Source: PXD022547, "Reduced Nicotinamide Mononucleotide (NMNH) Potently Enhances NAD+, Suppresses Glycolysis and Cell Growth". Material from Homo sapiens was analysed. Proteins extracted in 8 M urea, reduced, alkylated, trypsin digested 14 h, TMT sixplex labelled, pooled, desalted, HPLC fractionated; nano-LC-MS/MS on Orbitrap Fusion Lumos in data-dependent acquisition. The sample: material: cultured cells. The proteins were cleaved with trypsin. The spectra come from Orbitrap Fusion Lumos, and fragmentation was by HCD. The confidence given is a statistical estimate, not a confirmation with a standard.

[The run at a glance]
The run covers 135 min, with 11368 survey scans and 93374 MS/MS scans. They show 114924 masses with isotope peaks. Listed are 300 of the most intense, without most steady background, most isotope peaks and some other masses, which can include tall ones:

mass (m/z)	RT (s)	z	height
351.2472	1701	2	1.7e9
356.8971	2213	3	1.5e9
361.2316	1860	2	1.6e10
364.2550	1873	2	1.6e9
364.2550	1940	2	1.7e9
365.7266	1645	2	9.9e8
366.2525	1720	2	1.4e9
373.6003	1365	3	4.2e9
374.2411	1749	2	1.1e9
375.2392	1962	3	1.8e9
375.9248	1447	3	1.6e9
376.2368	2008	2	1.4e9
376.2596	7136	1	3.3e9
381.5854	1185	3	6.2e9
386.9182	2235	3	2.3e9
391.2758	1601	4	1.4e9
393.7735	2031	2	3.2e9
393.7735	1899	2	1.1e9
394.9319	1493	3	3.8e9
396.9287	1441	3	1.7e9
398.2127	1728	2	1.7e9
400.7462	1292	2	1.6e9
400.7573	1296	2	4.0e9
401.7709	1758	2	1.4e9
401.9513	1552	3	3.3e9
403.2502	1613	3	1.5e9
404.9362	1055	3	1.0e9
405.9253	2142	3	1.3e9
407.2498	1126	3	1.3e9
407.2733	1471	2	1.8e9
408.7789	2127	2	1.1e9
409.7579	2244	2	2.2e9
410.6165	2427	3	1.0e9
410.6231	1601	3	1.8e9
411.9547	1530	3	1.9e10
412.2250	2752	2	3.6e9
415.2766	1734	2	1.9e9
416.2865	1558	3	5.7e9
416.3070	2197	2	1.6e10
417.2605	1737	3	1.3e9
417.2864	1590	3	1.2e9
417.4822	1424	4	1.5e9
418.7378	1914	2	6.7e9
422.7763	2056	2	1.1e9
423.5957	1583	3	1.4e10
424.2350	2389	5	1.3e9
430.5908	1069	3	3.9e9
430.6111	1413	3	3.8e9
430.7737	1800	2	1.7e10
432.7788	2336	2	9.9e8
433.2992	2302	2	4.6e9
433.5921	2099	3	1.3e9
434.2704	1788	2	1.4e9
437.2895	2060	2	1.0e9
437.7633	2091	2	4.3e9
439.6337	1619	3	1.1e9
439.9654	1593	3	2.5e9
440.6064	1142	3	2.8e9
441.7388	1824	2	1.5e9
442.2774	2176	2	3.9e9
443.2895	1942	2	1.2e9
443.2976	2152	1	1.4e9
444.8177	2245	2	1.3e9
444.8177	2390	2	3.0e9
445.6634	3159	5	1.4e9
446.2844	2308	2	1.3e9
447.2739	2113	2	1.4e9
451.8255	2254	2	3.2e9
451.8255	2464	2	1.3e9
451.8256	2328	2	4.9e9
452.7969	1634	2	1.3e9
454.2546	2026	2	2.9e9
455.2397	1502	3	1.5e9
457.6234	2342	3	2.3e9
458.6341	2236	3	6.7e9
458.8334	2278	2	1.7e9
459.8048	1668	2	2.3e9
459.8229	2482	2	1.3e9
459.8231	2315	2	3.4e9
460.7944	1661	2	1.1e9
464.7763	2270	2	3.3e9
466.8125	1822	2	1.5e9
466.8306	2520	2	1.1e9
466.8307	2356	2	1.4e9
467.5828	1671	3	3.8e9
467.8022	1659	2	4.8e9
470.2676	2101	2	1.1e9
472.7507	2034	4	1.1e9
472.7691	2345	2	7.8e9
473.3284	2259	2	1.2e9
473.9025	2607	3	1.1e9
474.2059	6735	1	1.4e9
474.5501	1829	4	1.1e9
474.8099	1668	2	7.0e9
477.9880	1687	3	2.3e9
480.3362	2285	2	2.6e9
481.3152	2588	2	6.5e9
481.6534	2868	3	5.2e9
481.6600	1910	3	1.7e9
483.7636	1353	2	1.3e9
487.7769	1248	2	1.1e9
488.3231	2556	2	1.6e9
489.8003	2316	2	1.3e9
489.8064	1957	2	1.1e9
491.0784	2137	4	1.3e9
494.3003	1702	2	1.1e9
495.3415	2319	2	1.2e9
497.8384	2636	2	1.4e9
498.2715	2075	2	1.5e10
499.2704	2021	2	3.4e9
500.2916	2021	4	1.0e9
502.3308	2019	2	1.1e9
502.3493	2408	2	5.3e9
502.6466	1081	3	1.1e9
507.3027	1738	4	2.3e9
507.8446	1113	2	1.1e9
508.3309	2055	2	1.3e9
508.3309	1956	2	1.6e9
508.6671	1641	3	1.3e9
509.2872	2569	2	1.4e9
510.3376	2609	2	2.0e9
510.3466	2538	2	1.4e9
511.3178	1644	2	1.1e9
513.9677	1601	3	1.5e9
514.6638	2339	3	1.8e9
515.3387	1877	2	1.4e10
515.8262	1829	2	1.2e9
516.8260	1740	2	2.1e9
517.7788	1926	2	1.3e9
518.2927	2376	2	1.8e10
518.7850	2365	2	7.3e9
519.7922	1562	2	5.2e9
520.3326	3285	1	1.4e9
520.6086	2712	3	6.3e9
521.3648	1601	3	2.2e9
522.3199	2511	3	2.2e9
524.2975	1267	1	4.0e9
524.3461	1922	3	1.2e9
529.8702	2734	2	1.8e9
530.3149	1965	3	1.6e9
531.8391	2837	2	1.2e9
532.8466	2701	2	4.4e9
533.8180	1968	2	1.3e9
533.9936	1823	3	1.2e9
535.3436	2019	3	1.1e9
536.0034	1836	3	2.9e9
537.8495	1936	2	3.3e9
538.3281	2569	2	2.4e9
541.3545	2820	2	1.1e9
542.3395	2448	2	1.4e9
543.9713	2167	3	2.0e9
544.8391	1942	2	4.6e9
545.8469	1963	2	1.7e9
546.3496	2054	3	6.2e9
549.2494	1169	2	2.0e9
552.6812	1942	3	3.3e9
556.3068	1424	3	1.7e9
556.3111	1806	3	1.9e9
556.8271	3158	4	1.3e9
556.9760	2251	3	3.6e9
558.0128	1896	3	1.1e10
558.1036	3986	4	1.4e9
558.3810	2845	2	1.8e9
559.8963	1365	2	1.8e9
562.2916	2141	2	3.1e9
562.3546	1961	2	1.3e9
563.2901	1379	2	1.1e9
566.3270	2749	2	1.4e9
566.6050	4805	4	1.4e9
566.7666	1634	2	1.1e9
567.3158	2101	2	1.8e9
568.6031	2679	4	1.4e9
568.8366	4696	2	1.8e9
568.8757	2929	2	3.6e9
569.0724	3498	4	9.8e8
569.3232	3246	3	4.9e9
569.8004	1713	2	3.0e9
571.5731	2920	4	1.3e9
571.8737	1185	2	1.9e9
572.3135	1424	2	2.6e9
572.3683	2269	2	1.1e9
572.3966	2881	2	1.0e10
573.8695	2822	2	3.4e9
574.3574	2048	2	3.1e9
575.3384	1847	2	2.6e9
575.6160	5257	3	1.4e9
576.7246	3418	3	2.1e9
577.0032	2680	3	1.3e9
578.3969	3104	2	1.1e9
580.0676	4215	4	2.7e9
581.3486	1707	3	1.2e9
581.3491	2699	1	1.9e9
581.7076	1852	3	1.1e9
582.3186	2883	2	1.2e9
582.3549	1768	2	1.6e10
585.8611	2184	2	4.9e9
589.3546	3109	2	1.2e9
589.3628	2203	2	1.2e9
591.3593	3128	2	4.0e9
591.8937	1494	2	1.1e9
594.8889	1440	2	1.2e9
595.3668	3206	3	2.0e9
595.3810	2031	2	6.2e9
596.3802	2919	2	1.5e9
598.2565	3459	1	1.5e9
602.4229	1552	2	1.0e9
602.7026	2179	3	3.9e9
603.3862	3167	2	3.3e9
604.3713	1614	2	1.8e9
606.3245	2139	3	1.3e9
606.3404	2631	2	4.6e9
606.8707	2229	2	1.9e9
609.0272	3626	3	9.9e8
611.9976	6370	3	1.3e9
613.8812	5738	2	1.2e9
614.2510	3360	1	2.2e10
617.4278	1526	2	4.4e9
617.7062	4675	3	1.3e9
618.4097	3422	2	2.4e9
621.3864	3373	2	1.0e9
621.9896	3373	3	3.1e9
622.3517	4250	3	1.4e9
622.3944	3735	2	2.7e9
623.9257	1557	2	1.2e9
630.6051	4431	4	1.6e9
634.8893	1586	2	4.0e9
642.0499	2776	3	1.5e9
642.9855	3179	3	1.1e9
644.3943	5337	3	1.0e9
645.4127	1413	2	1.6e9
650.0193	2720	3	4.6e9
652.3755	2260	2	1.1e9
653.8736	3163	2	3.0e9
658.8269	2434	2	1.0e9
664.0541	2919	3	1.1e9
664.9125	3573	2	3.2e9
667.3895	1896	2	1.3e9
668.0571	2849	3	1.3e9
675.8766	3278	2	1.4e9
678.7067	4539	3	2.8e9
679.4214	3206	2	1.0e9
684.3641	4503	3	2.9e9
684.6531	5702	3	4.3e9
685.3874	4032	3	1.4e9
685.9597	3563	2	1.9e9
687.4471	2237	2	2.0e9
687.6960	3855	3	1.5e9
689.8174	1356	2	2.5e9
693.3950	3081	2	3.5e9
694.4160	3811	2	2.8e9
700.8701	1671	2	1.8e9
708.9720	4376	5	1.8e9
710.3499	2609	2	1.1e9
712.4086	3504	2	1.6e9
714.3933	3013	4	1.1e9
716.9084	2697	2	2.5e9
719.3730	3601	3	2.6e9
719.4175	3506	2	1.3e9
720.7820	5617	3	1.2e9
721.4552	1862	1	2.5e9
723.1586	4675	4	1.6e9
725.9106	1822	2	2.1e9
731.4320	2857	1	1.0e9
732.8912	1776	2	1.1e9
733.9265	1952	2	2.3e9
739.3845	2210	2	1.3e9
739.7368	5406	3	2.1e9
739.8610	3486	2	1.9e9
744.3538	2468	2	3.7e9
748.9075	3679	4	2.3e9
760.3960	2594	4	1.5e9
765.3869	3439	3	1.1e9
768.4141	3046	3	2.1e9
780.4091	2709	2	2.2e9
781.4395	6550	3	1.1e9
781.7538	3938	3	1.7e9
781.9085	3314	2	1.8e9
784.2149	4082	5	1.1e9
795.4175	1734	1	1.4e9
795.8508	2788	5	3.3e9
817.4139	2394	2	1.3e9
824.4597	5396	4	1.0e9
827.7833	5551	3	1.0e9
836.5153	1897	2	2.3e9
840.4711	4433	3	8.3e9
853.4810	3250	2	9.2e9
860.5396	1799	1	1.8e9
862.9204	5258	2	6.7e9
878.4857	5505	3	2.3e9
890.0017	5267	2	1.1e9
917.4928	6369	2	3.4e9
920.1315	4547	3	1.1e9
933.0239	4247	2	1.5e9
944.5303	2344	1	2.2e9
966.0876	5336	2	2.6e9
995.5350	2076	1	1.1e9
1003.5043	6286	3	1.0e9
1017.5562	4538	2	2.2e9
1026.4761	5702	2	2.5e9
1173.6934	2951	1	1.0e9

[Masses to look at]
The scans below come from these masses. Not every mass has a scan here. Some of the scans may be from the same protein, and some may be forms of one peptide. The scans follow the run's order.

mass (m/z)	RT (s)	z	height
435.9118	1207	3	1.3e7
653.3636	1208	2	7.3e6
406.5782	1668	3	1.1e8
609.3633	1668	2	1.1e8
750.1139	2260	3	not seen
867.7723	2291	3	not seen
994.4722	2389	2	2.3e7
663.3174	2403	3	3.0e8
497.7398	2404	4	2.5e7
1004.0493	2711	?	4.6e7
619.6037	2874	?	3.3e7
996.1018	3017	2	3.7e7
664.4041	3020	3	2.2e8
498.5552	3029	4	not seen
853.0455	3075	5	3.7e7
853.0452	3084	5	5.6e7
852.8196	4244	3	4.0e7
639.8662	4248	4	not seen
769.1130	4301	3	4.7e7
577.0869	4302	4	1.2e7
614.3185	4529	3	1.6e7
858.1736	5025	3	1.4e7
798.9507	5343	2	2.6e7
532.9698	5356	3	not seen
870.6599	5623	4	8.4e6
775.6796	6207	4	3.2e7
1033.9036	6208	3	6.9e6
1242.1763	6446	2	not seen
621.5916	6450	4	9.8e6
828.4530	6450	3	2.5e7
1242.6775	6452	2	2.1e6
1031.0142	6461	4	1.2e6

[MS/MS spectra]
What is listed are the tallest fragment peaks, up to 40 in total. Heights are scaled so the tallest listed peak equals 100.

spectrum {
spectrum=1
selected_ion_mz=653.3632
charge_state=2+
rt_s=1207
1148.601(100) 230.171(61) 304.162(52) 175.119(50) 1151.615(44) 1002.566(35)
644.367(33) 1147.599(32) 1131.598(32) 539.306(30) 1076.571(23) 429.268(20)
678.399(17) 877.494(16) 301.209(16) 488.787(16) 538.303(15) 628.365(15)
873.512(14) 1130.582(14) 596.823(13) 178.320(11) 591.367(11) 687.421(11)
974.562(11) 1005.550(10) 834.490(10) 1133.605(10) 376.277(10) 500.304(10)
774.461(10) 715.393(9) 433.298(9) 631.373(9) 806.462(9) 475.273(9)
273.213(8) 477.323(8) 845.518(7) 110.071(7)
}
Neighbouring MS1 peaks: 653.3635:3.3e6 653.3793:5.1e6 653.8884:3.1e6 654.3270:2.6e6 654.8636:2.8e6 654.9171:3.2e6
Match: LSEK(+229.16)SVEER [99%]
Assigned peaks:
y1: 175.119
y2: 304.162
y6^2: 488.787
y8^2: 596.823
b4: 687.421
b5: 774.461
b6: 873.512
b7: 1002.566
b8: 1131.598
precursor-18^2: 644.367
tag ion: 230.171

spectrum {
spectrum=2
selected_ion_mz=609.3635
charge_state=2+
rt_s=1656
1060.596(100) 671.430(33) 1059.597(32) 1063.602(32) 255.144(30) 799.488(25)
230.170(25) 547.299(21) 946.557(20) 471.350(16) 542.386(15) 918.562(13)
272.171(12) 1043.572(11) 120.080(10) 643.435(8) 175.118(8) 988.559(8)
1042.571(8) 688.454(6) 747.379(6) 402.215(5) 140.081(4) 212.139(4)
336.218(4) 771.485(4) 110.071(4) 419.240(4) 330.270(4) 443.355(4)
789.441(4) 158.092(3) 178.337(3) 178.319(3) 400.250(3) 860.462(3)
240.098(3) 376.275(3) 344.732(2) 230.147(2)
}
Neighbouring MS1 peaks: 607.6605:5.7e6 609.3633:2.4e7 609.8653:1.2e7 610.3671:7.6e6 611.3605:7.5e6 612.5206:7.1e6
Match: K(+229.16)LAEQFPR [85%]; (+229.16)-KLAEQFPR [5%]
Assigned peaks, assuming the first:
y1: 175.118
y2: 272.171
y3: 419.240
y4: 547.299
y6: 747.379
y7: 860.462
b2: 471.350
b3: 542.386
b4: 671.430
b4^2: 336.218
b5: 799.488
b5^2: 400.250
b6: 946.557
y1-17: 158.092
y2-17: 255.144
y3-17: 402.215
a1: 330.270
a2: 443.355
a4: 643.435
a6: 918.562
imm F: 120.080
tag ion: 230.170

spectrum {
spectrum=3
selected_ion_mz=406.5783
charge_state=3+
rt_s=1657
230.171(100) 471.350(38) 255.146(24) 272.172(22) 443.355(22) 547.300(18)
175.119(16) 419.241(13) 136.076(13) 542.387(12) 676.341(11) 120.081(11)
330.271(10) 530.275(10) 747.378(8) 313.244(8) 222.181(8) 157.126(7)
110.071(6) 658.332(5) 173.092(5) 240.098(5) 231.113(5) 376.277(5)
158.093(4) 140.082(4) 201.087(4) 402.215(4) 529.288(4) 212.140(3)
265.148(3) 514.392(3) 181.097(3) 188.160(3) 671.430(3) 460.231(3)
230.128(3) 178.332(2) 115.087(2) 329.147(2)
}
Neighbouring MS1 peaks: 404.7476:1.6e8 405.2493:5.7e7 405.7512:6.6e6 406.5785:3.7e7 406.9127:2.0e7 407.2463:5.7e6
Same neutral mass as scan 2, at another charge and at about the same time. Shared peaks include scan 2's b2, b3, b4, y1, y2, y3, y4 and y6.
Match: K(+229.16)LAEQFPR [85%]; (+229.16)-KLAEQFPR [10%]
Assigned peaks, assuming the first:
y1: 175.119
y2: 272.172
y3: 419.241
y4: 547.300
y5: 676.341
y6: 747.378
b2: 471.350
b3: 542.387
b4: 671.430
y1-17: 158.093
y2-17: 255.146
y3-17: 402.215
y4-18: 529.288
y4-17: 530.275
y5-18: 658.332
a1: 330.271
a2: 443.355
a3: 514.392
int. AE-28: 173.092
int. AE: 201.087
int. AEQ: 329.147
imm F: 120.081
tag ion: 230.171

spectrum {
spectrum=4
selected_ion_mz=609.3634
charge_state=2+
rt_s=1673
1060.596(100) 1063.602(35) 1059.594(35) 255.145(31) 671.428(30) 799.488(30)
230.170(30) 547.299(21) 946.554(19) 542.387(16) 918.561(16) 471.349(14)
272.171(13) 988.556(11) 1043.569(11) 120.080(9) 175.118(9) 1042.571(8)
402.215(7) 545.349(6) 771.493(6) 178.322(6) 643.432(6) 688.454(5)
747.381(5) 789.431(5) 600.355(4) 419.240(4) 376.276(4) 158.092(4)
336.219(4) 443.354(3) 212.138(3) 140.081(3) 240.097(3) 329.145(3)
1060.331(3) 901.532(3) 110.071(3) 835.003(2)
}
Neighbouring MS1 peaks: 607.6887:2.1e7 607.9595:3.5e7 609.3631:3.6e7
The same precursor as scan 2 and at about the same time. Shared peaks include that scan's b4^2, b5, b6, y1, y2, y3, y4 and y6.
Match: K(+229.16)LAEQFPR [80%]; another sequence or form [20%]
Assigned peaks:
y1: 175.118
y2: 272.171
y3: 419.240
y4: 547.299
y6: 747.381
b2: 471.349
b3: 542.387
b4: 671.428
b4^2: 336.219
b5: 799.488
b6: 946.554
y1-17: 158.092
y2-17: 255.145
y3-17: 402.215
a2: 443.354
a4: 643.432
a5: 771.493
a6: 918.561
precursor-18^2: 600.355
int. AEQ: 329.145
imm F: 120.080
tag ion: 230.170

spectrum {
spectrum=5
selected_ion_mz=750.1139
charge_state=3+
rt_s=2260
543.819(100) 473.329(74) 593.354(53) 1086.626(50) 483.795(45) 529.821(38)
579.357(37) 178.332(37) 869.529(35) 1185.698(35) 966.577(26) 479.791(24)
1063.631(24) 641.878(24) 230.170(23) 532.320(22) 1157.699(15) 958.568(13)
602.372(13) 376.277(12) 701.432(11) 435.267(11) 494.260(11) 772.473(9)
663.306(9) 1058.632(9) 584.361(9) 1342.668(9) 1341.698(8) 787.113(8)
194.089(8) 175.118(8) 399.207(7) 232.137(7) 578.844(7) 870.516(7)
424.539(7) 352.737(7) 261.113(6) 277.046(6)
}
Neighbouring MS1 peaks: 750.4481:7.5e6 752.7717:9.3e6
Match: (+229.16)-QNK(+229.16)EQVPPPAVEPK(+229.16) [99%]
Assigned peaks:
y1: 376.277
y2: 473.329
y3: 602.372
y4: 701.432
y5: 772.473
y6: 869.529
y6^2: 435.267
y7: 966.577
y7^2: 483.795
y8: 1063.631
y8^2: 532.320
b4: 958.568
b4^2: 479.791
b5: 1086.626
b5^2: 543.819
b6: 1185.698
b6^2: 593.354
b7^2: 641.878
y3-18: 584.361
a5: 1058.632
a6: 1157.699
int. PPAVE: 494.260
tag ion: 230.170

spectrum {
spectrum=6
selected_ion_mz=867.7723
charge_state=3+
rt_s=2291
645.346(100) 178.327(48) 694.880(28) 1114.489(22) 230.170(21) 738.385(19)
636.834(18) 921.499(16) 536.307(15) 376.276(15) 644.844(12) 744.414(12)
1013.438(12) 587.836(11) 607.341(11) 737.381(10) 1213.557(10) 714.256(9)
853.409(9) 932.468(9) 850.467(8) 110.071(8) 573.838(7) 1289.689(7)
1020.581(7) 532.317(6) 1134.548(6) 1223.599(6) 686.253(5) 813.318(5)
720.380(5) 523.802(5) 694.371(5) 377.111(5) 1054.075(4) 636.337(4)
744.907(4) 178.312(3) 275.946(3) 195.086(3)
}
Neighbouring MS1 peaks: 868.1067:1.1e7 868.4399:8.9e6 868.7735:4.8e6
Match: (+229.16)-K(+229.16)GSSNNQDVVTC(+57.02)DMAC(+57.02)K(+229.16) [99%]
Assigned peaks:
y1: 376.276
y2: 536.307
y3: 607.341
y4: 738.385
y5: 853.409
y6: 1013.438
y7: 1114.489
y8: 1213.557
b6^2: 523.802
b7^2: 587.836
b8: 1289.689
b8^2: 645.346
b9^2: 694.880
b10^2: 744.414
b13^2: 932.468
b8-18^2: 636.337
b8-17^2: 636.834
int. TC(+57.02)D: 377.111
tag ion: 230.170

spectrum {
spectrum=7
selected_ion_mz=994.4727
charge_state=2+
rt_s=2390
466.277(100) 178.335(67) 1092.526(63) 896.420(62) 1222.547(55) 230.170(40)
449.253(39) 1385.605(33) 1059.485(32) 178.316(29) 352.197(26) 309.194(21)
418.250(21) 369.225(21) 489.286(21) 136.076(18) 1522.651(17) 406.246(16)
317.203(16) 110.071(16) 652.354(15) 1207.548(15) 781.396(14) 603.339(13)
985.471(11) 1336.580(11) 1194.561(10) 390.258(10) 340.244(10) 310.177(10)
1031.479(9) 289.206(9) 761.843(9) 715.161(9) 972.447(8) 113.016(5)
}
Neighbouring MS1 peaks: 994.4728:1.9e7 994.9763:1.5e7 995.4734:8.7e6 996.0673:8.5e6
Match: (+229.16)-STAYEDYYYHPPPR [99%]
Assigned peaks:
y3: 369.225
y4: 466.277
y5: 603.339
y8: 1092.526
y9: 1207.548
y10: 1336.580
b1: 317.203
b2: 418.250
b3: 489.286
b4: 652.354
b5: 781.396
b6: 896.420
b7: 1059.485
b8: 1222.547
b9: 1385.605
b10: 1522.651
b10^2: 761.843
y3-17: 352.197
y4-17: 449.253
a1: 289.206
a2: 390.258
precursor-18^2: 985.471
imm H: 110.071
imm Y: 136.076
tag ion: 230.170

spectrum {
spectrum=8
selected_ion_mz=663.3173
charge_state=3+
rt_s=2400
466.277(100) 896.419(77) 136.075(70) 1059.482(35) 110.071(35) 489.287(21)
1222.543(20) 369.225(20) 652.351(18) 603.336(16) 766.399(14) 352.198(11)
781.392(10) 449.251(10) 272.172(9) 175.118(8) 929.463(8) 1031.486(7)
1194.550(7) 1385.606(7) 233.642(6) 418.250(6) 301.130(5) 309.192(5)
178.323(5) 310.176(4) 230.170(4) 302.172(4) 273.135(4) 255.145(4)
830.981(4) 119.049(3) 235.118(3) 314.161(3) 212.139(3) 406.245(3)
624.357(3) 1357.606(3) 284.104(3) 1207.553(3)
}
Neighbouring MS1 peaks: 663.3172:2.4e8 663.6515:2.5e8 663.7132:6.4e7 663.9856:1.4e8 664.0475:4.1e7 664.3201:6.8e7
The same neutral mass as scan 7, in a different charge state and at about the same time. Recurring here: that scan's b6, b7, b8, b9, y3, y4, y5 and y9.
Match: (+229.16)-STAYEDYYYHPPPR [99%]
Assigned peaks:
y1: 175.118
y2: 272.172
y3: 369.225
y4: 466.277
y4^2: 233.642
y5: 603.336
y5^2: 302.172
y6: 766.399
y7: 929.463
y9: 1207.553
b2: 418.250
b3: 489.287
b4: 652.351
b5: 781.392
b6: 896.419
b7: 1059.482
b8: 1222.543
b9: 1385.606
y2-17: 255.145
y3-17: 352.198
y4-17: 449.251
a4: 624.357
a7: 1031.486
a8: 1194.550
a9: 1357.606
int. HP: 235.118
int. YH-28: 273.135
int. YH: 301.130
imm H: 110.071
imm Y: 136.075
tag ion: 230.170

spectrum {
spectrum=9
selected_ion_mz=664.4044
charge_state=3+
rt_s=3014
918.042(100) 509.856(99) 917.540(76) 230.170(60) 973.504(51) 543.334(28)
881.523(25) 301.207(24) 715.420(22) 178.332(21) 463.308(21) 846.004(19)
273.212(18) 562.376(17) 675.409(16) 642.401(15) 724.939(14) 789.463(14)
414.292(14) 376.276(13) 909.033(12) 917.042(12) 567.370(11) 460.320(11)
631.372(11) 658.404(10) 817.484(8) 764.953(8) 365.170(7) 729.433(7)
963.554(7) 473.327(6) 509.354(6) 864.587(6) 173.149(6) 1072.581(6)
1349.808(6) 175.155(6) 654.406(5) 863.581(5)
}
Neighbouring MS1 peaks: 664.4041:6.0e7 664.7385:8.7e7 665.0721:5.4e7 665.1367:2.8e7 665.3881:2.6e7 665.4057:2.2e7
Match: (+229.16)-ALEVSEDVK(+229.16)VSK(+229.16) [99%]
Assigned peaks:
y1: 376.276
y2: 463.308
y3: 562.376
y4^2: 460.320
y5^2: 509.856
y6^2: 567.370
y8: 1349.808
y8^2: 675.409
y9^2: 724.939
y10^2: 789.463
y11^2: 846.004
b1: 301.207
b2: 414.292
b3: 543.334
b4: 642.401
b5: 729.433
b7: 973.504
b8: 1072.581
b9^2: 715.420
b10^2: 764.953
a1: 273.212
precursor-18^3: 658.404
tag ion: 230.170

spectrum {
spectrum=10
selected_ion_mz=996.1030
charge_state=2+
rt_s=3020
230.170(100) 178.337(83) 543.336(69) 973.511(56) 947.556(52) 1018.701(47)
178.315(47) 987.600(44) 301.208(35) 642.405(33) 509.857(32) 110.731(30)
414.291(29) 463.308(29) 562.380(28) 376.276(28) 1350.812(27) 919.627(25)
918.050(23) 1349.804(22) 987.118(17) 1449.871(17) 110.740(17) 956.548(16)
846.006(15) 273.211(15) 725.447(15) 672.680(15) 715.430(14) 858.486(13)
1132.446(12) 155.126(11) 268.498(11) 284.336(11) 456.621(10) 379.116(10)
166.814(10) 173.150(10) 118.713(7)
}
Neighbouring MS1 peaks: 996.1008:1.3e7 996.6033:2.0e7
The same neutral mass as scan 9, in a different charge state and at about the same time. Recurring here: that scan's b4, b7, b9^2, y1, y2, y3, y8 and y11^2.
Match: (+229.16)-ALEVSEDVK(+229.16)VSK(+229.16) [99%]
Assigned peaks:
y1: 376.276
y2: 463.308
y3: 562.380
y4: 919.627
y5: 1018.701
y8: 1349.804
y11^2: 846.006
b1: 301.208
b2: 414.291
b3: 543.336
b4: 642.405
b6: 858.486
b7: 973.511
b9^2: 715.430
a1: 273.211
precursor-17^2: 987.600
tag ion: 230.170
y8 isotope: 1350.812

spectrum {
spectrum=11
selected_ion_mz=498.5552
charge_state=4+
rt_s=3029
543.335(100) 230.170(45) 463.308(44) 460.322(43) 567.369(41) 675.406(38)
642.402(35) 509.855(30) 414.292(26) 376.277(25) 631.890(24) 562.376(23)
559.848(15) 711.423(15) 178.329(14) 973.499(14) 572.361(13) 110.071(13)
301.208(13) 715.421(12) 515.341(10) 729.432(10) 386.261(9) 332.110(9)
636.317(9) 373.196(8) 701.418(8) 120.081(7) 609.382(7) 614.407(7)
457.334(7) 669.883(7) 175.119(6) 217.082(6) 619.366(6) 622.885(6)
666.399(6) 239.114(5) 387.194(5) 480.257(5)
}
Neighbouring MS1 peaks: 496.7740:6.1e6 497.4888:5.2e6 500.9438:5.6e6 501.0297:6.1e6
The same neutral mass as scan 10, in a different charge state and at about the same time. Shared peaks include scan 10's b2, b3, b4, b7, b9^2, y1, y2 and y3.
Match: (+229.16)-ALEVSEDVK(+229.16)VSK(+229.16) [99%]
Assigned peaks:
y1: 376.277
y2: 463.308
y3: 562.376
y4^2: 460.322
y5^2: 509.855
y6^2: 567.369
y7^2: 631.890
y8^2: 675.406
b1: 301.208
b2: 414.292
b3: 543.335
b4: 642.402
b5: 729.432
b7: 973.499
b9^2: 715.421
y7-18^2: 622.885
y8-18^2: 666.399
b5-18: 711.423
a3: 515.341
a4: 614.407
int. SE: 217.082
int. SED: 332.110
int. VK(+229.16): 457.334
int. DVK(+229.16): 572.361
tag ion: 230.170

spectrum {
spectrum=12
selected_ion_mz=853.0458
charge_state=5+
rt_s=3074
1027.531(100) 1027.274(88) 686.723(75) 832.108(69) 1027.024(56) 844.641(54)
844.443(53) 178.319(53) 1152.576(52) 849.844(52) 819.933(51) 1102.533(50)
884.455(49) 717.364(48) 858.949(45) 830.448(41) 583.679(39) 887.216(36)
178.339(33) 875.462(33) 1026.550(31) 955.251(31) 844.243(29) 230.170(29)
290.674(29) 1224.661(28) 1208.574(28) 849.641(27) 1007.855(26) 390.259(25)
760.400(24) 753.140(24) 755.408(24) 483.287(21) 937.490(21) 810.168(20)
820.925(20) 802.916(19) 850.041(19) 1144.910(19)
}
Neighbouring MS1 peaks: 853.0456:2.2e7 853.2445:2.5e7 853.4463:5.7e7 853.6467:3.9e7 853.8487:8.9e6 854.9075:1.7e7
Match: (+229.16)-NRPPLPAGTNSK(+229.16)GPPDFSSDEEREPTPVLGSGAAAAGR [90%]
Assigned peaks:
y9: 717.364
y10: 830.448
y14: 1224.661
y16^2: 755.408
y17^2: 819.933
y18^2: 884.455
y22^2: 1102.533
y24^2: 1208.574
b13^3: 583.679
b16^3: 686.723
b20^3: 832.108
b2-17: 483.287
b3-17^2: 290.674
precursor-17^5: 849.641
tag ion: 230.170
precursor-17^5 isotope: 849.844
precursor-17^5 2nd isotope: 850.041

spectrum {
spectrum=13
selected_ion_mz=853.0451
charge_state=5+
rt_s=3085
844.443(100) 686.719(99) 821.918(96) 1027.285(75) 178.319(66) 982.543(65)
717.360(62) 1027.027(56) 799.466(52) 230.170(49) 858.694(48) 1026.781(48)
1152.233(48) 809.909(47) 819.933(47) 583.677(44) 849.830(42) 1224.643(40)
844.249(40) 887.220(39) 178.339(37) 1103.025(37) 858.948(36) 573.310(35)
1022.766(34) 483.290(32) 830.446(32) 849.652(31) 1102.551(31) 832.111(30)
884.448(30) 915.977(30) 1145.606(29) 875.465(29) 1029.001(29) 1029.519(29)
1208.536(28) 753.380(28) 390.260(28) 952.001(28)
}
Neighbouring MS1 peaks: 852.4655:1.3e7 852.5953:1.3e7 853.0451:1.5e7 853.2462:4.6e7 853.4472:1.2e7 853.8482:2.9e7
The same precursor as scan 12 and at about the same time. Recurring here: that scan's b13^3, b16^3, b20^3, y9, y10, y17^2, y18^2 and y22^2.
Match: (+229.16)-NRPPLPAGTNSK(+229.16)GPPDFSSDEEREPTPVLGSGAAAAGR [60%]; another sequence or form [40%]
Assigned peaks:
y7: 573.310
y9: 717.360
y10: 830.446
y17^2: 819.933
y18^2: 884.448
y21^2: 1029.001
y22^2: 1102.551
y33^3: 1152.233
b13^3: 583.677
b16^3: 686.719
b20^3: 832.111
b2-17: 483.290
precursor-17^5: 849.652
tag ion: 230.170

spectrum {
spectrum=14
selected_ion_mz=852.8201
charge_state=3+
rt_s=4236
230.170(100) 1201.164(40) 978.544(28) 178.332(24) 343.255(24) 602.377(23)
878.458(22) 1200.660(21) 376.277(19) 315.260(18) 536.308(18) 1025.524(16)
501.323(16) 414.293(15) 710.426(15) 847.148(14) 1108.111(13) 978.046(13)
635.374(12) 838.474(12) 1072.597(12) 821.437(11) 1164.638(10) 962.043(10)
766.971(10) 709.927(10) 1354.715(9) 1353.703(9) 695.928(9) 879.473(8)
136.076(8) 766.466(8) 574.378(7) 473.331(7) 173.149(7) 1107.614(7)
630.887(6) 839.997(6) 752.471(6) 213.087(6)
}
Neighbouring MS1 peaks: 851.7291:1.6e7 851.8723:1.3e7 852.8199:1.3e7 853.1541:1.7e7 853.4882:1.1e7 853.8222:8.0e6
Match: (+229.16)-LASTPFK(+229.16)GGTLFGGEVC(+57.02)K(+229.16) [99%]
Assigned peaks:
y1: 376.277
y2: 536.308
y3: 635.374
y5: 821.437
y6: 878.458
y7: 1025.524
y11: 1353.703
y14^2: 978.046
y17^2: 1107.614
b1: 343.255
b2: 414.293
b3: 501.323
b4: 602.377
b8^2: 630.887
b10^2: 709.927
b11^2: 766.466
b12^2: 839.997
a1: 315.260
a3: 473.331
a4: 574.378
precursor-17^3: 847.148
tag ion: 230.170
b10^2 isotope: 710.426
b11^2 isotope: 766.971
y14^2 isotope: 978.544
y17^2 isotope: 1108.111
y11 isotope: 1354.715

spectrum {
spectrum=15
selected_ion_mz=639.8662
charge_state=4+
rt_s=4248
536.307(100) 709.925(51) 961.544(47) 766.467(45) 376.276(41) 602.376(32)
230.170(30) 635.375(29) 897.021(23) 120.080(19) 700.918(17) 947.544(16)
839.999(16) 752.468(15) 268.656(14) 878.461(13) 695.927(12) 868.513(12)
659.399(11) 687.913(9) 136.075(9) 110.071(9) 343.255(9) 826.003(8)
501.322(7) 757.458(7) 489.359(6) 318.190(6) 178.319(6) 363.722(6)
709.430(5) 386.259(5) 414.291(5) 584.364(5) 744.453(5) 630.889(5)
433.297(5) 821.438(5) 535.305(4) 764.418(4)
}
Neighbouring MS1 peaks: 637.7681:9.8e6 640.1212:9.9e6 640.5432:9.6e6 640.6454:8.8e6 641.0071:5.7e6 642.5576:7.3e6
Same neutral mass as scan 14, in a different charge state and at about the same time. Recurring here: scan 14's b10^2, b11^2, b12^2, y1, y2, y3, y5 and y6.
Match: (+229.16)-LASTPFK(+229.16)GGTLFGGEVC(+57.02)K(+229.16) [99%]
Assigned peaks:
y1: 376.276
y2: 536.307
y2^2: 268.656
y3: 635.375
y3^2: 318.190
y4: 764.418
y5: 821.438
y6: 878.461
b1: 343.255
b2: 414.291
b3: 501.322
b4: 602.376
b8^2: 630.889
b9^2: 659.399
b10^2: 709.925
b11^2: 766.467
b12^2: 839.999
b13^2: 868.513
b14^2: 897.021
b15^2: 961.544
b4-18: 584.364
b10-18^2: 700.918
b11-18^2: 757.458
imm F: 120.080
tag ion: 230.170

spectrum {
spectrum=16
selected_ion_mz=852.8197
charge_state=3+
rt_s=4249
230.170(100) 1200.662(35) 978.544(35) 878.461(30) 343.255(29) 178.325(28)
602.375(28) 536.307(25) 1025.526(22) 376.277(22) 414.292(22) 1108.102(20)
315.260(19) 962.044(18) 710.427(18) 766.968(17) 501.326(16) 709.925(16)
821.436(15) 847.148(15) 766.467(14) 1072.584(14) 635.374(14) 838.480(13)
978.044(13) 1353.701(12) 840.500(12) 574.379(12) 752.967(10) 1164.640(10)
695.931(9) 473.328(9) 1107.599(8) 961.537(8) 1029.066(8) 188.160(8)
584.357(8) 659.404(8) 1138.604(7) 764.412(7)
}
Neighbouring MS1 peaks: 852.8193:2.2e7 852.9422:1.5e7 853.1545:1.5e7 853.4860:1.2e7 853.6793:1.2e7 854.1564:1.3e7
The same precursor as scan 14 and at about the same time. Shared peaks include scan 14's y2, y3, y5, y6, y7, y11, y14^2 and y17^2.
Match: (+229.16)-LASTPFK(+229.16)GGTLFGGEVC(+57.02)K(+229.16) [99%]
Assigned peaks:
y1: 376.277
y2: 536.307
y3: 635.374
y4: 764.412
y5: 821.436
y6: 878.461
y7: 1025.526
y8: 1138.604
y11: 1353.701
y14^2: 978.044
y17^2: 1107.599
b1: 343.255
b2: 414.292
b3: 501.326
b4: 602.375
b9^2: 659.404
b10^2: 709.925
b11^2: 766.467
b15^2: 961.537
b4-18: 584.357
a1: 315.260
a3: 473.328
a4: 574.379
precursor-17^3: 847.148
tag ion: 230.170
b10^2 isotope: 710.427
b11^2 isotope: 766.968
b15^2 isotope: 962.044
y17^2 isotope: 1108.102

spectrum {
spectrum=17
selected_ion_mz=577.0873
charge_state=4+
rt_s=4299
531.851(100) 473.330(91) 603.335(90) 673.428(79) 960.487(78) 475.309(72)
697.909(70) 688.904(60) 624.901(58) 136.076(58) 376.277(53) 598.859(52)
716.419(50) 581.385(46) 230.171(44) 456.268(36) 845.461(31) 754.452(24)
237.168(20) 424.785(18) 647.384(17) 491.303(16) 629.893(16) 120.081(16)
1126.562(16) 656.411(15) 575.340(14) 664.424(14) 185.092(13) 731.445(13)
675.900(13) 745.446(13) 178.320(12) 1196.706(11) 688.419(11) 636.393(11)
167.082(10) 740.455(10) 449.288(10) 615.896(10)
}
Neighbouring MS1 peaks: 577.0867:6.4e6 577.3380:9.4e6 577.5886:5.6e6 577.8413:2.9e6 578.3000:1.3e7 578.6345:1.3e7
Match: (+229.16)-PEFLEDPSVLTK(+229.16)DK(+229.16) [99%]
Assigned peaks:
y1: 376.277
y2: 491.303
y3^2: 424.785
y4^2: 475.309
y5^2: 531.851
y6^2: 581.385
y7^2: 624.901
y8^2: 673.428
y8^3: 449.288
b2: 456.268
b3: 603.335
b4: 716.419
b5: 845.461
b6: 960.487
y7-18^2: 615.896
y8-18^2: 664.424
b8-18: 1126.562
a3: 575.340
int. PS-18: 167.082
int. PS: 185.092
imm F: 120.081
tag ion: 230.171

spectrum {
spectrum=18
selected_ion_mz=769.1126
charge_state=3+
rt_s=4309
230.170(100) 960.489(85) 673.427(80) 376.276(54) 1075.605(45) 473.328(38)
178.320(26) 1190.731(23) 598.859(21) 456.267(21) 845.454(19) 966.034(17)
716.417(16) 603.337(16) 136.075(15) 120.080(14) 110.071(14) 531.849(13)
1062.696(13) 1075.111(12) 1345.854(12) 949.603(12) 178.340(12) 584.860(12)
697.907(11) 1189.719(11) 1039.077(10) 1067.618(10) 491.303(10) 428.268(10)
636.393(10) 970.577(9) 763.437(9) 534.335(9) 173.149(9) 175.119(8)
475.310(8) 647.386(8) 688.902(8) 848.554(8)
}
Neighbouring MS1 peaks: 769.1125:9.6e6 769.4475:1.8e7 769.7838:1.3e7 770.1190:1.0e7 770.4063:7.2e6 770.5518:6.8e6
The same neutral mass as scan 17, in a different charge state and at about the same time. Recurring here: scan 17's b4, b5, b6, y1, y2, y4^2, y5^2 and y8^2.
Match: (+229.16)-PEFLEDPSVLTK(+229.16)DK(+229.16) [99%]
Assigned peaks:
y1: 376.276
y2: 491.303
y3: 848.554
y4: 949.603
y4^2: 475.310
y5: 1062.696
y5^2: 531.849
y8: 1345.854
y8^2: 673.427
b2: 456.267
b3: 603.337
b4: 716.417
b5: 845.454
b6: 960.489
a2: 428.268
precursor-17^3: 763.437
imm F: 120.080
tag ion: 230.170

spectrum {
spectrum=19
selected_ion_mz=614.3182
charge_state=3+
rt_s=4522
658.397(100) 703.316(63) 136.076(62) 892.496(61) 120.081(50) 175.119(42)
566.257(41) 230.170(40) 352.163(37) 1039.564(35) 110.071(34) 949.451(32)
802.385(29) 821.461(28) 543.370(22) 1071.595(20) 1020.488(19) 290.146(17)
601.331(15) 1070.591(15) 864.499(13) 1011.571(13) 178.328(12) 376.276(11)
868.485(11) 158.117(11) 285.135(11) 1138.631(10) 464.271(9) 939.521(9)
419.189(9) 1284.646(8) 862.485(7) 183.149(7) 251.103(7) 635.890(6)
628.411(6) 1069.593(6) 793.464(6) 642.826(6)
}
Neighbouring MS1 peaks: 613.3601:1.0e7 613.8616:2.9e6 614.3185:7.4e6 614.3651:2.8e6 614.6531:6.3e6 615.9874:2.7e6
Match: (+229.16)-LK(+72.02)DYAFVHFEDR [75%]; another sequence or form [25%]
Assigned peaks:
y1: 175.119
y2: 290.146
y3: 419.189
y4: 566.257
y5: 703.316
y5^2: 352.163
y6: 802.385
y7: 949.451
y8: 1020.488
b2: 543.370
b3: 658.397
b4: 821.461
b5: 892.496
b6: 1039.564
b7: 1138.631
a4: 793.464
a5: 864.499
a6: 1011.571
int. HF: 285.135
imm H: 110.071
imm F: 120.081
imm Y: 136.076
tag ion: 230.170

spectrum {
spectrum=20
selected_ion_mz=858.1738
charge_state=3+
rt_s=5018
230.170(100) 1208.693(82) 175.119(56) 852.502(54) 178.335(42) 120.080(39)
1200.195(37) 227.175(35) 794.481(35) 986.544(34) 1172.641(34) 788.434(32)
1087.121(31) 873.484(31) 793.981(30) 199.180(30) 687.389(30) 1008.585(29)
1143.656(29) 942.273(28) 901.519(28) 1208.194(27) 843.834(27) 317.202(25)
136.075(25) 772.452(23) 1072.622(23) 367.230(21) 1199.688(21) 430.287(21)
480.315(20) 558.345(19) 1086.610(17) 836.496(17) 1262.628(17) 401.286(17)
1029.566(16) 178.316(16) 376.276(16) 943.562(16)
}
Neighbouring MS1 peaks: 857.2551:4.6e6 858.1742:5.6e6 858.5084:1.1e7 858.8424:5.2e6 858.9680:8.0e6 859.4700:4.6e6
Match: (+229.16)-SLQETIQSLK(+229.16)LTNQELLR [99%]
Assigned peaks:
y1: 175.119
y3: 401.286
y7: 873.484
y8: 986.544
y12^2: 836.496
y14^2: 943.562
b1: 317.202
b2: 430.287
b3: 558.345
b4: 687.389
b5: 788.434
b6: 901.519
b7: 1029.566
b10^2: 793.981
b15^2: 1086.610
b17^2: 1199.688
precursor-17^3: 852.502
tag ion: 230.170
b10^2 isotope: 794.481
b15^2 isotope: 1087.121
b17^2 isotope: 1200.195

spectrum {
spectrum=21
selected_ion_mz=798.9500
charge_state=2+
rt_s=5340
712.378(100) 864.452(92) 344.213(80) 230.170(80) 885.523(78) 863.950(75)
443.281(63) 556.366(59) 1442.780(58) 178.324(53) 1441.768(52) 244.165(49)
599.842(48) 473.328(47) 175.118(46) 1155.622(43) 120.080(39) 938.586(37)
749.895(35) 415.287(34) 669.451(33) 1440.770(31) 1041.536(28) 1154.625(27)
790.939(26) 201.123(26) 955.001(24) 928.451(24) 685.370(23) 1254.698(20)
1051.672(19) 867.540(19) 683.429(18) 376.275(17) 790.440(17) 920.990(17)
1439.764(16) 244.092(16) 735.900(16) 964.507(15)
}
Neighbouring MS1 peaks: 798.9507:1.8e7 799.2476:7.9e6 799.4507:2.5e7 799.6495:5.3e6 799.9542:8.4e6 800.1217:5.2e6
Match: (+229.16)-NVLITDFFGSVR [99%]
Assigned peaks:
y1: 175.118
y6: 712.378
y8: 928.451
y9: 1041.536
y10: 1154.625
b1: 344.213
b2: 443.281
b3: 556.366
b4: 669.451
b6: 885.523
a2: 415.287
precursor-17^2: 790.440
imm F: 120.080
tag ion: 230.170
precursor-17^2 isotope: 790.939

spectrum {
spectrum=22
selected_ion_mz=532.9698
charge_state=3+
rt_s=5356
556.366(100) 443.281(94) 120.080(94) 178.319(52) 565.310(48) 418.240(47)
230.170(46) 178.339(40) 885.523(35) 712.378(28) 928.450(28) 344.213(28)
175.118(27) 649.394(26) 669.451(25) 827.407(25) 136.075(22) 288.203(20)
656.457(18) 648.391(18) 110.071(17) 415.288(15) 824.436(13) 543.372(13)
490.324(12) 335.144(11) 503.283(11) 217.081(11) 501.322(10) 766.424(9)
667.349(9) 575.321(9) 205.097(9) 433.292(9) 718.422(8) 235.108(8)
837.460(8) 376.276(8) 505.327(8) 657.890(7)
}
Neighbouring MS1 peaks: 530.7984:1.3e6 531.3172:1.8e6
Same neutral mass as scan 21, in a different charge state and at about the same time. The peaks in common include scan 21's b1, b2, b3, b4, b6, y1, y6 and y8.
Match: (+229.16)-NVLITDFFGSVR [99%]
Assigned peaks:
y1: 175.118
y4: 418.240
y5: 565.310
y6: 712.378
y7: 827.407
y8: 928.450
b1: 344.213
b2: 443.281
b3: 556.366
b4: 669.451
b6: 885.523
a2: 415.288
int. FG: 205.097
int. TD: 217.081
imm F: 120.080
tag ion: 230.170

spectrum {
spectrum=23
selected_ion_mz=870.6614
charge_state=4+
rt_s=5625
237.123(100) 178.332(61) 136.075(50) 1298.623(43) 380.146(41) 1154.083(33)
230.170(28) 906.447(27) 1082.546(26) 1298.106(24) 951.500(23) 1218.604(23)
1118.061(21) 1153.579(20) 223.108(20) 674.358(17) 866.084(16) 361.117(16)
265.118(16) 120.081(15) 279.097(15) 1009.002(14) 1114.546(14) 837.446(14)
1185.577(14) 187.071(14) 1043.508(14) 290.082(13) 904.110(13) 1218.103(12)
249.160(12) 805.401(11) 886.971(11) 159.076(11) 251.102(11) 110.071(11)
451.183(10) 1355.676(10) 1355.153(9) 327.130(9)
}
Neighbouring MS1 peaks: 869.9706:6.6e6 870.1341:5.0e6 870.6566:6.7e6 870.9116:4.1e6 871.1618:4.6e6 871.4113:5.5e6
Match: TYDAASYIC(+57.02)EAAFDEVK(+229.16)MAAHTMGNATVGR [99%]
Assigned peaks:
y7: 674.358
y8: 805.401
y9: 906.447
y10: 1043.508
y11: 1114.546
y12: 1185.577
y14^2: 837.446
y15^2: 886.971
y16^2: 951.500
y17^2: 1009.002
y18^2: 1082.546
y19^2: 1118.061
y20^2: 1153.579
y21^2: 1218.103
y22^2: 1298.106
b2: 265.118
b3: 380.146
b4: 451.183
y13-18: 1298.623
a2: 237.123
int. AS: 159.076
int. DA: 187.071
int. SY-28: 223.108
int. SY: 251.102
int. YD: 279.097
int. C(+57.02)E: 290.082
int. C(+57.02)EA: 361.117
imm H: 110.071
imm F: 120.081
imm Y: 136.075
tag ion: 230.170
y20^2 isotope: 1154.083
y21^2 isotope: 1218.604

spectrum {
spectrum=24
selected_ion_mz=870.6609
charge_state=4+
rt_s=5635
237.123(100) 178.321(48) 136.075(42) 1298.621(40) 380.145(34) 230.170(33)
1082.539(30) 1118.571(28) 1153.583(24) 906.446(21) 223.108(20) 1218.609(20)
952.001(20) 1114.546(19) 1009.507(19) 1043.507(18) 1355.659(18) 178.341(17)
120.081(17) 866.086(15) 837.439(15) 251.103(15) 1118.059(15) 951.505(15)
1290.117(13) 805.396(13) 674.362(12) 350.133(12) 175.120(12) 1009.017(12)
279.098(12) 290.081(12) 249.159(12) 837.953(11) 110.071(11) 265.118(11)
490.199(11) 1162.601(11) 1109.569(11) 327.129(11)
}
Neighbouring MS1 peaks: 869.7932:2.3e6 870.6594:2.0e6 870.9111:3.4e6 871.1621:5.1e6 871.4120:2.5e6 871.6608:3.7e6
Same precursor as scan 23 and at about the same time. Recurring here: scan 23's y10, y11, y14^2, y16^2, y17^2, y18^2, y19^2 and y20^2.
Match: TYDAASYIC(+57.02)EAAFDEVK(+229.16)MAAHTMGNATVGR [90%]
Assigned peaks:
y1: 175.120
y7: 674.362
y8: 805.396
y9: 906.446
y10: 1043.507
y11: 1114.546
y14^2: 837.439
y16^2: 951.505
y17^2: 1009.017
y18^2: 1082.539
y19^2: 1118.059
y20^2: 1153.583
b2: 265.118
b3: 380.145
y13-18: 1298.621
y19-17^2: 1109.569
a2: 237.123
int. SY-28: 223.108
int. SY: 251.103
int. YD: 279.098
int. C(+57.02)E: 290.081
int. YDA: 350.133
imm H: 110.071
imm F: 120.081
imm Y: 136.075
tag ion: 230.170
y16^2 isotope: 952.001
y19^2 isotope: 1118.571

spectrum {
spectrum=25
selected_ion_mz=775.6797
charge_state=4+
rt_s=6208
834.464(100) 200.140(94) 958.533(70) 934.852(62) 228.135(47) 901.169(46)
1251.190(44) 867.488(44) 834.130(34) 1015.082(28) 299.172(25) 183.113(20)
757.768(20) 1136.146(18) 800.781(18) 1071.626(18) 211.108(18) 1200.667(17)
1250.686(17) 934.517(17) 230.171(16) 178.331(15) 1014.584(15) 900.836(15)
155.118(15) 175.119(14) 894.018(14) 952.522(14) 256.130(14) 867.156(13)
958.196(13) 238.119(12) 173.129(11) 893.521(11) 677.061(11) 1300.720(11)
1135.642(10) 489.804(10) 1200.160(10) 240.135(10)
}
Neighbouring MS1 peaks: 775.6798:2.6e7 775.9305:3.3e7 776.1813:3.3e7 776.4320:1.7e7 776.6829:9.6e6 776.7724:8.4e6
Match: NLATTVTEEILEK(+229.16)SFSEFGK(+229.16)LER [99%]
Assigned peaks:
y1: 175.119
y6^2: 489.804
y11^2: 893.521
y13^2: 1014.584
y15^2: 1135.642
y16^2: 1200.160
y17^2: 1250.686
y17^3: 834.130
y18^3: 867.156
y19^3: 900.836
y20^3: 934.517
y21^3: 958.196
b2: 228.135
b3: 299.172
b2-17: 211.108
a2: 200.140
tag ion: 230.171
y17^3 isotope: 834.464
y11^2 isotope: 894.018
y19^3 isotope: 901.169
y13^2 isotope: 1015.082
y15^2 isotope: 1136.146
y16^2 isotope: 1200.667
y17^2 isotope: 1251.190

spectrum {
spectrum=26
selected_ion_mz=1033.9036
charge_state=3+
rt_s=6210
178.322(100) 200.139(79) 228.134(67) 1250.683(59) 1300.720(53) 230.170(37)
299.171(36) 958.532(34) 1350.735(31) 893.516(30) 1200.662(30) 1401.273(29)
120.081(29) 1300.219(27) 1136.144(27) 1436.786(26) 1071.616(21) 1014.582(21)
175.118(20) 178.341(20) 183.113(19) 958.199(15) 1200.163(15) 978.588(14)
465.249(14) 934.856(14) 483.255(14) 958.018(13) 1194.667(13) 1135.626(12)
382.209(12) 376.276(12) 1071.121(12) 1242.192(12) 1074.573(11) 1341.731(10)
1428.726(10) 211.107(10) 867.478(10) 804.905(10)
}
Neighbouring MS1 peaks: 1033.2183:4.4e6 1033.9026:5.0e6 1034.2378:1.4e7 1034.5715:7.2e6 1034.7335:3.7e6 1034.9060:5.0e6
Same neutral mass as scan 25, at another charge and at about the same time. Shared peaks include that scan's b2, b3, y1, y11^2, y13^2, y16^2, y17^2 and y21^3.
Match: NLATTVTEEILEK(+229.16)SFSEFGK(+229.16)LER [99%]
Assigned peaks:
y1: 175.118
y6: 978.588
y8: 1194.667
y9: 1341.731
y11^2: 893.516
y13^2: 1014.582
y14^2: 1071.121
y16^2: 1200.163
y17^2: 1250.683
y18^2: 1300.219
y19^2: 1350.735
y20^2: 1401.273
y21^2: 1436.786
y21^3: 958.199
b2: 228.134
b3: 299.171
b2-17: 211.107
b4-18: 382.209
b5-18: 483.255
a2: 200.139
imm F: 120.081
tag ion: 230.170
y21^3 isotope: 958.532
y14^2 isotope: 1071.616
y16^2 isotope: 1200.662
y18^2 isotope: 1300.720

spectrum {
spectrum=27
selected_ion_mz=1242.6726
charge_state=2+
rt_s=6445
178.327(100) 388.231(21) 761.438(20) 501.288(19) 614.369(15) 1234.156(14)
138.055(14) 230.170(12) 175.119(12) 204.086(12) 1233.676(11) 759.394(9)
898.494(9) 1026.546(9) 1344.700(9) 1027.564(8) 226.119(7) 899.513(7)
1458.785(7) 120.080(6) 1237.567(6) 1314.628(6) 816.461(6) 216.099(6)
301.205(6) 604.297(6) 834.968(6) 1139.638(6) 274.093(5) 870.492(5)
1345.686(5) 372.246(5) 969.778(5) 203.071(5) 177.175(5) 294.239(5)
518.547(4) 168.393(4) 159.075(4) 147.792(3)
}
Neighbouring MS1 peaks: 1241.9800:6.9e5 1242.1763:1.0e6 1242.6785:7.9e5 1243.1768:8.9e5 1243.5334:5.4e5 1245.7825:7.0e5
Match: (+229.16)-AAELFHQLSQ(+0.98)ALEVLTDAAAR [50%]; (+229.16)-AAELFHQLSQALEVLTDAAAR isolated at M+1 [35%]
Assigned peaks, assuming the first:
y1: 175.119
y4: 388.231
y6: 604.297
y8: 816.461
y13: 1345.686
y14: 1458.785
b1: 301.205
b2: 372.246
b3: 501.288
b4: 614.369
b5: 761.438
b6: 898.494
b7: 1026.546
b8: 1139.638
precursor-18^2: 1233.676
precursor-17^2: 1234.156
imm F: 120.080
tag ion: 230.170

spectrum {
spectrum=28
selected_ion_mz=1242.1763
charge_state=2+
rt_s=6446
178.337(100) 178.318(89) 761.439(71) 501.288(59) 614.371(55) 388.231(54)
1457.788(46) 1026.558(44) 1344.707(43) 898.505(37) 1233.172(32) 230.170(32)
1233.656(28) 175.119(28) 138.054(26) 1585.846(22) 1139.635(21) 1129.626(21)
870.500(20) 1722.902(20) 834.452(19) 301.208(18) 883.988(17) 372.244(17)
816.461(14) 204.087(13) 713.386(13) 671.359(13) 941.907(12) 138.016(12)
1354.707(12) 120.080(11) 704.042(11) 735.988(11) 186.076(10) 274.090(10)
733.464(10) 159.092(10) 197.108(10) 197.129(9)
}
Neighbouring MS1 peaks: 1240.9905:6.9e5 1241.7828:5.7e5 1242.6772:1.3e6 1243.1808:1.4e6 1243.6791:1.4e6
Match: (+229.16)-AAELFHQLSQALEVLTDAAAR [99%]
Assigned peaks:
y1: 175.119
y4: 388.231
y8: 816.461
y11: 1129.626
y13: 1344.707
y14: 1457.788
y15: 1585.846
y16: 1722.902
b1: 301.208
b2: 372.244
b3: 501.288
b4: 614.371
b5: 761.439
b6: 898.505
b7: 1026.558
b8: 1139.635
b11^2: 713.386
b13^2: 834.452
b14^2: 883.988
a6: 870.500
precursor-18^2: 1233.172
precursor-17^2: 1233.656
imm F: 120.080
tag ion: 230.170

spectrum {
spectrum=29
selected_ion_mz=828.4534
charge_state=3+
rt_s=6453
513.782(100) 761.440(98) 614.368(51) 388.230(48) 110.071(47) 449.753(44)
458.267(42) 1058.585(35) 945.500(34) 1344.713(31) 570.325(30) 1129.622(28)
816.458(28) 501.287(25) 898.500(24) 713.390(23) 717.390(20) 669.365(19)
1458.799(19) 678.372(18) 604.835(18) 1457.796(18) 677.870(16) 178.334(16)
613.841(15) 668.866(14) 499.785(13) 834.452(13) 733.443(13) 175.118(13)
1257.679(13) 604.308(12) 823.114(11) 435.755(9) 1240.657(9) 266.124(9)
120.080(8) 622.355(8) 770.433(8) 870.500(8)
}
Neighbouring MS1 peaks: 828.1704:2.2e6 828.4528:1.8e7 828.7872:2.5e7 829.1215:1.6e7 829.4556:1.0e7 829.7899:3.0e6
The same neutral mass as scan 28, in a different charge state and at about the same time. Shared peaks include scan 28's b11^2, b13^2, y1, y4, y8, y11, y13 and y14.
Match: (+229.16)-AAELFHQLSQALEVLTDAAAR [99%]
Assigned peaks:
y1: 175.118
y4: 388.230
y6: 604.308
y7: 717.390
y8: 816.458
y9: 945.500
y10: 1058.585
y11: 1129.622
y12: 1257.679
y13: 1344.713
y14: 1457.796
b3: 501.287
b4: 614.368
b5: 761.440
b6: 898.500
b6^2: 449.753
b7^2: 513.782
b8^2: 570.325
b9^2: 613.841
b10^2: 677.870
b11^2: 713.390
b13^2: 834.452
y12-17: 1240.657
b9-18^2: 604.835
b10-18^2: 668.866
a5: 733.443
a6: 870.500
int. HQ: 266.124
imm H: 110.071
imm F: 120.080
b10-18^2 isotope: 669.365
b10^2 isotope: 678.372
y14 isotope: 1458.799

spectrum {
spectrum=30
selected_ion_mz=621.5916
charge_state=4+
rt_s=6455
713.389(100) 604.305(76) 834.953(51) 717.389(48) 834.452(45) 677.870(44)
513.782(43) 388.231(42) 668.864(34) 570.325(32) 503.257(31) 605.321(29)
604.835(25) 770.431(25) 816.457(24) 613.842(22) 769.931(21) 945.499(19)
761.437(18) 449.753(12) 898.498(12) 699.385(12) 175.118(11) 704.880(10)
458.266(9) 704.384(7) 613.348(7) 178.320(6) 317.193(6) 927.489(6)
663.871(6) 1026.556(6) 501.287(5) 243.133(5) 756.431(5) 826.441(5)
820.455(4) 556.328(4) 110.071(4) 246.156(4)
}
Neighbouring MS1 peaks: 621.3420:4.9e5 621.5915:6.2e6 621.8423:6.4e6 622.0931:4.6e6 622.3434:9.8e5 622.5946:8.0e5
The same neutral mass as scan 28, in a different charge state and at about the same time. Recurring here: scan 28's b5, b6, b7, b11^2, b13^2, y1, y4 and y8.
Match: (+229.16)-AAELFHQLSQALEVLTDAAAR [99%]
Assigned peaks:
y1: 175.118
y2: 246.156
y3: 317.193
y4: 388.231
y5: 503.257
y6: 604.305
y7: 717.389
y8: 816.457
y9: 945.499
b3: 501.287
b5: 761.437
b6: 898.498
b6^2: 449.753
b7: 1026.556
b7^2: 513.782
b8^2: 570.325
b9^2: 613.842
b10^2: 677.870
b11^2: 713.389
b12^2: 769.931
b13^2: 834.452
y7-18: 699.385
y9-18: 927.489
b9-18^2: 604.835
b9-17^2: 605.321
b10-18^2: 668.864
b11-18^2: 704.384
b11-17^2: 704.880
int. EL: 243.133
imm H: 110.071
b12^2 isotope: 770.431
b13^2 isotope: 834.953

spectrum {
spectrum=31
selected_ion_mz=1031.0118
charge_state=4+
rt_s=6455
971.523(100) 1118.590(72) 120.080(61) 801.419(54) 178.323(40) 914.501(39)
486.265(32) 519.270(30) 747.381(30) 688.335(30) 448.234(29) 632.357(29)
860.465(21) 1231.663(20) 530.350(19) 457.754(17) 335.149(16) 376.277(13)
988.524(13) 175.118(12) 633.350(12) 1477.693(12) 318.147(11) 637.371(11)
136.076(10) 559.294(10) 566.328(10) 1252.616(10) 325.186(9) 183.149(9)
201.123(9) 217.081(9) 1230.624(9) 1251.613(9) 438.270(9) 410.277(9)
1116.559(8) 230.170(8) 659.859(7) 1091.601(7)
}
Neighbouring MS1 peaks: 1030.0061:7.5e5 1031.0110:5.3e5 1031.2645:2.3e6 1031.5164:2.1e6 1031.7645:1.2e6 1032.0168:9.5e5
Match: (+229.16)-VDDEILGFISEATPLGGIQAASTESC(+57.02)NQQLDLALC(+57.02)R [99%]
Assigned peaks:
y1: 175.118
y2: 335.149
y3: 448.234
y4: 519.270
y5: 632.357
y6: 747.381
y7: 860.465
y8: 988.524
y10: 1230.624
y12: 1477.693
y23^2: 1251.613
b3: 559.294
b4: 688.335
b5: 801.419
b6: 914.501
b7: 971.523
b8: 1118.590
int. IS: 201.123
int. SE: 217.081
int. PLGG: 325.186
int. PLGGI: 438.270
int. PLGGIQ: 566.328
imm F: 120.080
tag ion: 230.170

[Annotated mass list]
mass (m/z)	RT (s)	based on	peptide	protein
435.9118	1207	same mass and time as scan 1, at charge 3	LSEK(+229.16)SVEER	TMPO
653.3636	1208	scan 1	LSEK(+229.16)SVEER	TMPO
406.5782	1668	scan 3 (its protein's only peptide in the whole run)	K(+229.16)LAEQFPR (site uncertain)	BTF3L4 (rests on one peptide)
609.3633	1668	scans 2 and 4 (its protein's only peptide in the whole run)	K(+229.16)LAEQFPR (site uncertain)	BTF3L4 (rests on one peptide)
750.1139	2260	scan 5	(+229.16)-QNK(+229.16)EQVPPPAVEPK(+229.16)	TMEM214
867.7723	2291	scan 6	(+229.16)-K(+229.16)GSSNNQDVVTC(+57.02)DMAC(+57.02)K(+229.16)	TMEM214
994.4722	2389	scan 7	(+229.16)-STAYEDYYYHPPPR	HNRNPR
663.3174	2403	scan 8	(+229.16)-STAYEDYYYHPPPR	HNRNPR
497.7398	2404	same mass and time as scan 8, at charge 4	(+229.16)-STAYEDYYYHPPPR	HNRNPR
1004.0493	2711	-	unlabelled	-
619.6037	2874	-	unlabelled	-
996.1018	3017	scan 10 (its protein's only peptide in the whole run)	(+229.16)-ALEVSEDVK(+229.16)VSK(+229.16)	MAGED2 (rests on one peptide)
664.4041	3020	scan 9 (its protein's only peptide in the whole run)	(+229.16)-ALEVSEDVK(+229.16)VSK(+229.16)	MAGED2 (rests on one peptide)
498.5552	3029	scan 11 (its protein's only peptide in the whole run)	(+229.16)-ALEVSEDVK(+229.16)VSK(+229.16)	MAGED2 (rests on one peptide)
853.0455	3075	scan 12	(+229.16)-NRPPLPAGTNSK(+229.16)GPPDFSSDEEREPTPVLGSGAAAAGR	TMPO
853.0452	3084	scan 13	(+229.16)-NRPPLPAGTNSK(+229.16)GPPDFSSDEEREPTPVLGSGAAAAGR (uncertain)	TMPO, if the peptide is right
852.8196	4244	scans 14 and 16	(+229.16)-LASTPFK(+229.16)GGTLFGGEVC(+57.02)K(+229.16)	TMPO
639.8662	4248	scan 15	(+229.16)-LASTPFK(+229.16)GGTLFGGEVC(+57.02)K(+229.16)	TMPO
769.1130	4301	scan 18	(+229.16)-PEFLEDPSVLTK(+229.16)DK(+229.16)	TMPO
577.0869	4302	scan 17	(+229.16)-PEFLEDPSVLTK(+229.16)DK(+229.16)	TMPO
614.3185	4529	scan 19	(+229.16)-LK(+72.02)DYAFVHFEDR (uncertain)	HNRNPR, if the peptide is right
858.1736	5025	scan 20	(+229.16)-SLQETIQSLK(+229.16)LTNQELLR	TMEM214
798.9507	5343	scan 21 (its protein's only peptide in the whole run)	(+229.16)-NVLITDFFGSVR	PIGK (rests on one peptide)
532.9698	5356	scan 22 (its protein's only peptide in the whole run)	(+229.16)-NVLITDFFGSVR	PIGK (rests on one peptide)
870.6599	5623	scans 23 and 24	TYDAASYIC(+57.02)EAAFDEVK(+229.16)MAAHTMGNATVGR	TMPO
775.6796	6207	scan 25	NLATTVTEEILEK(+229.16)SFSEFGK(+229.16)LER	HNRNPR
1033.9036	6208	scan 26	NLATTVTEEILEK(+229.16)SFSEFGK(+229.16)LER	HNRNPR
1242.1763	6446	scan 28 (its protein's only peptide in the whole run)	(+229.16)-AAELFHQLSQALEVLTDAAAR	DNAJC17 (rests on one peptide)
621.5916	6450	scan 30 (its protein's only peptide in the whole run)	(+229.16)-AAELFHQLSQALEVLTDAAAR	DNAJC17 (rests on one peptide)
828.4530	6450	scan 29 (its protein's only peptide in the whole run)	(+229.16)-AAELFHQLSQALEVLTDAAAR	DNAJC17 (rests on one peptide)
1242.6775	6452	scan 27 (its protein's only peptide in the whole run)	(+229.16)-AAELFHQLSQ(+0.98)ALEVLTDAAAR (uncertain)	DNAJC17 (rests on one peptide)
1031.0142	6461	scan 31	(+229.16)-VDDEILGFISEATPLGGIQAASTESC(+57.02)NQQLDLALC(+57.02)R	TMPO

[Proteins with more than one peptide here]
- Scans 1, 12, 14, 15, 16, 17, 18, 23, 24 and 31: 6 peptides of Lamina-associated polypeptide 2, isoform alpha (TMPO, P42166). These scans cover residues 2-15, 49-86, 432-440, 536-571, 621-650 and 668-685 of its 694 residues. Scan 13 may belong here too.
- Scans 5, 6 and 20: 3 peptides of Transmembrane protein 214 (TMEM214, Q6NUQ4). These scans cover residues 71-84 and 435-469 of its 689 residues.
- Scans 7, 8, 25 and 26: 2 peptides of Heterogeneous nuclear ribonucleoprotein R (HNRNPR, O43390). These scans cover residues 347-369 and 428-441 of its 633 residues. Scan 19 may belong here too.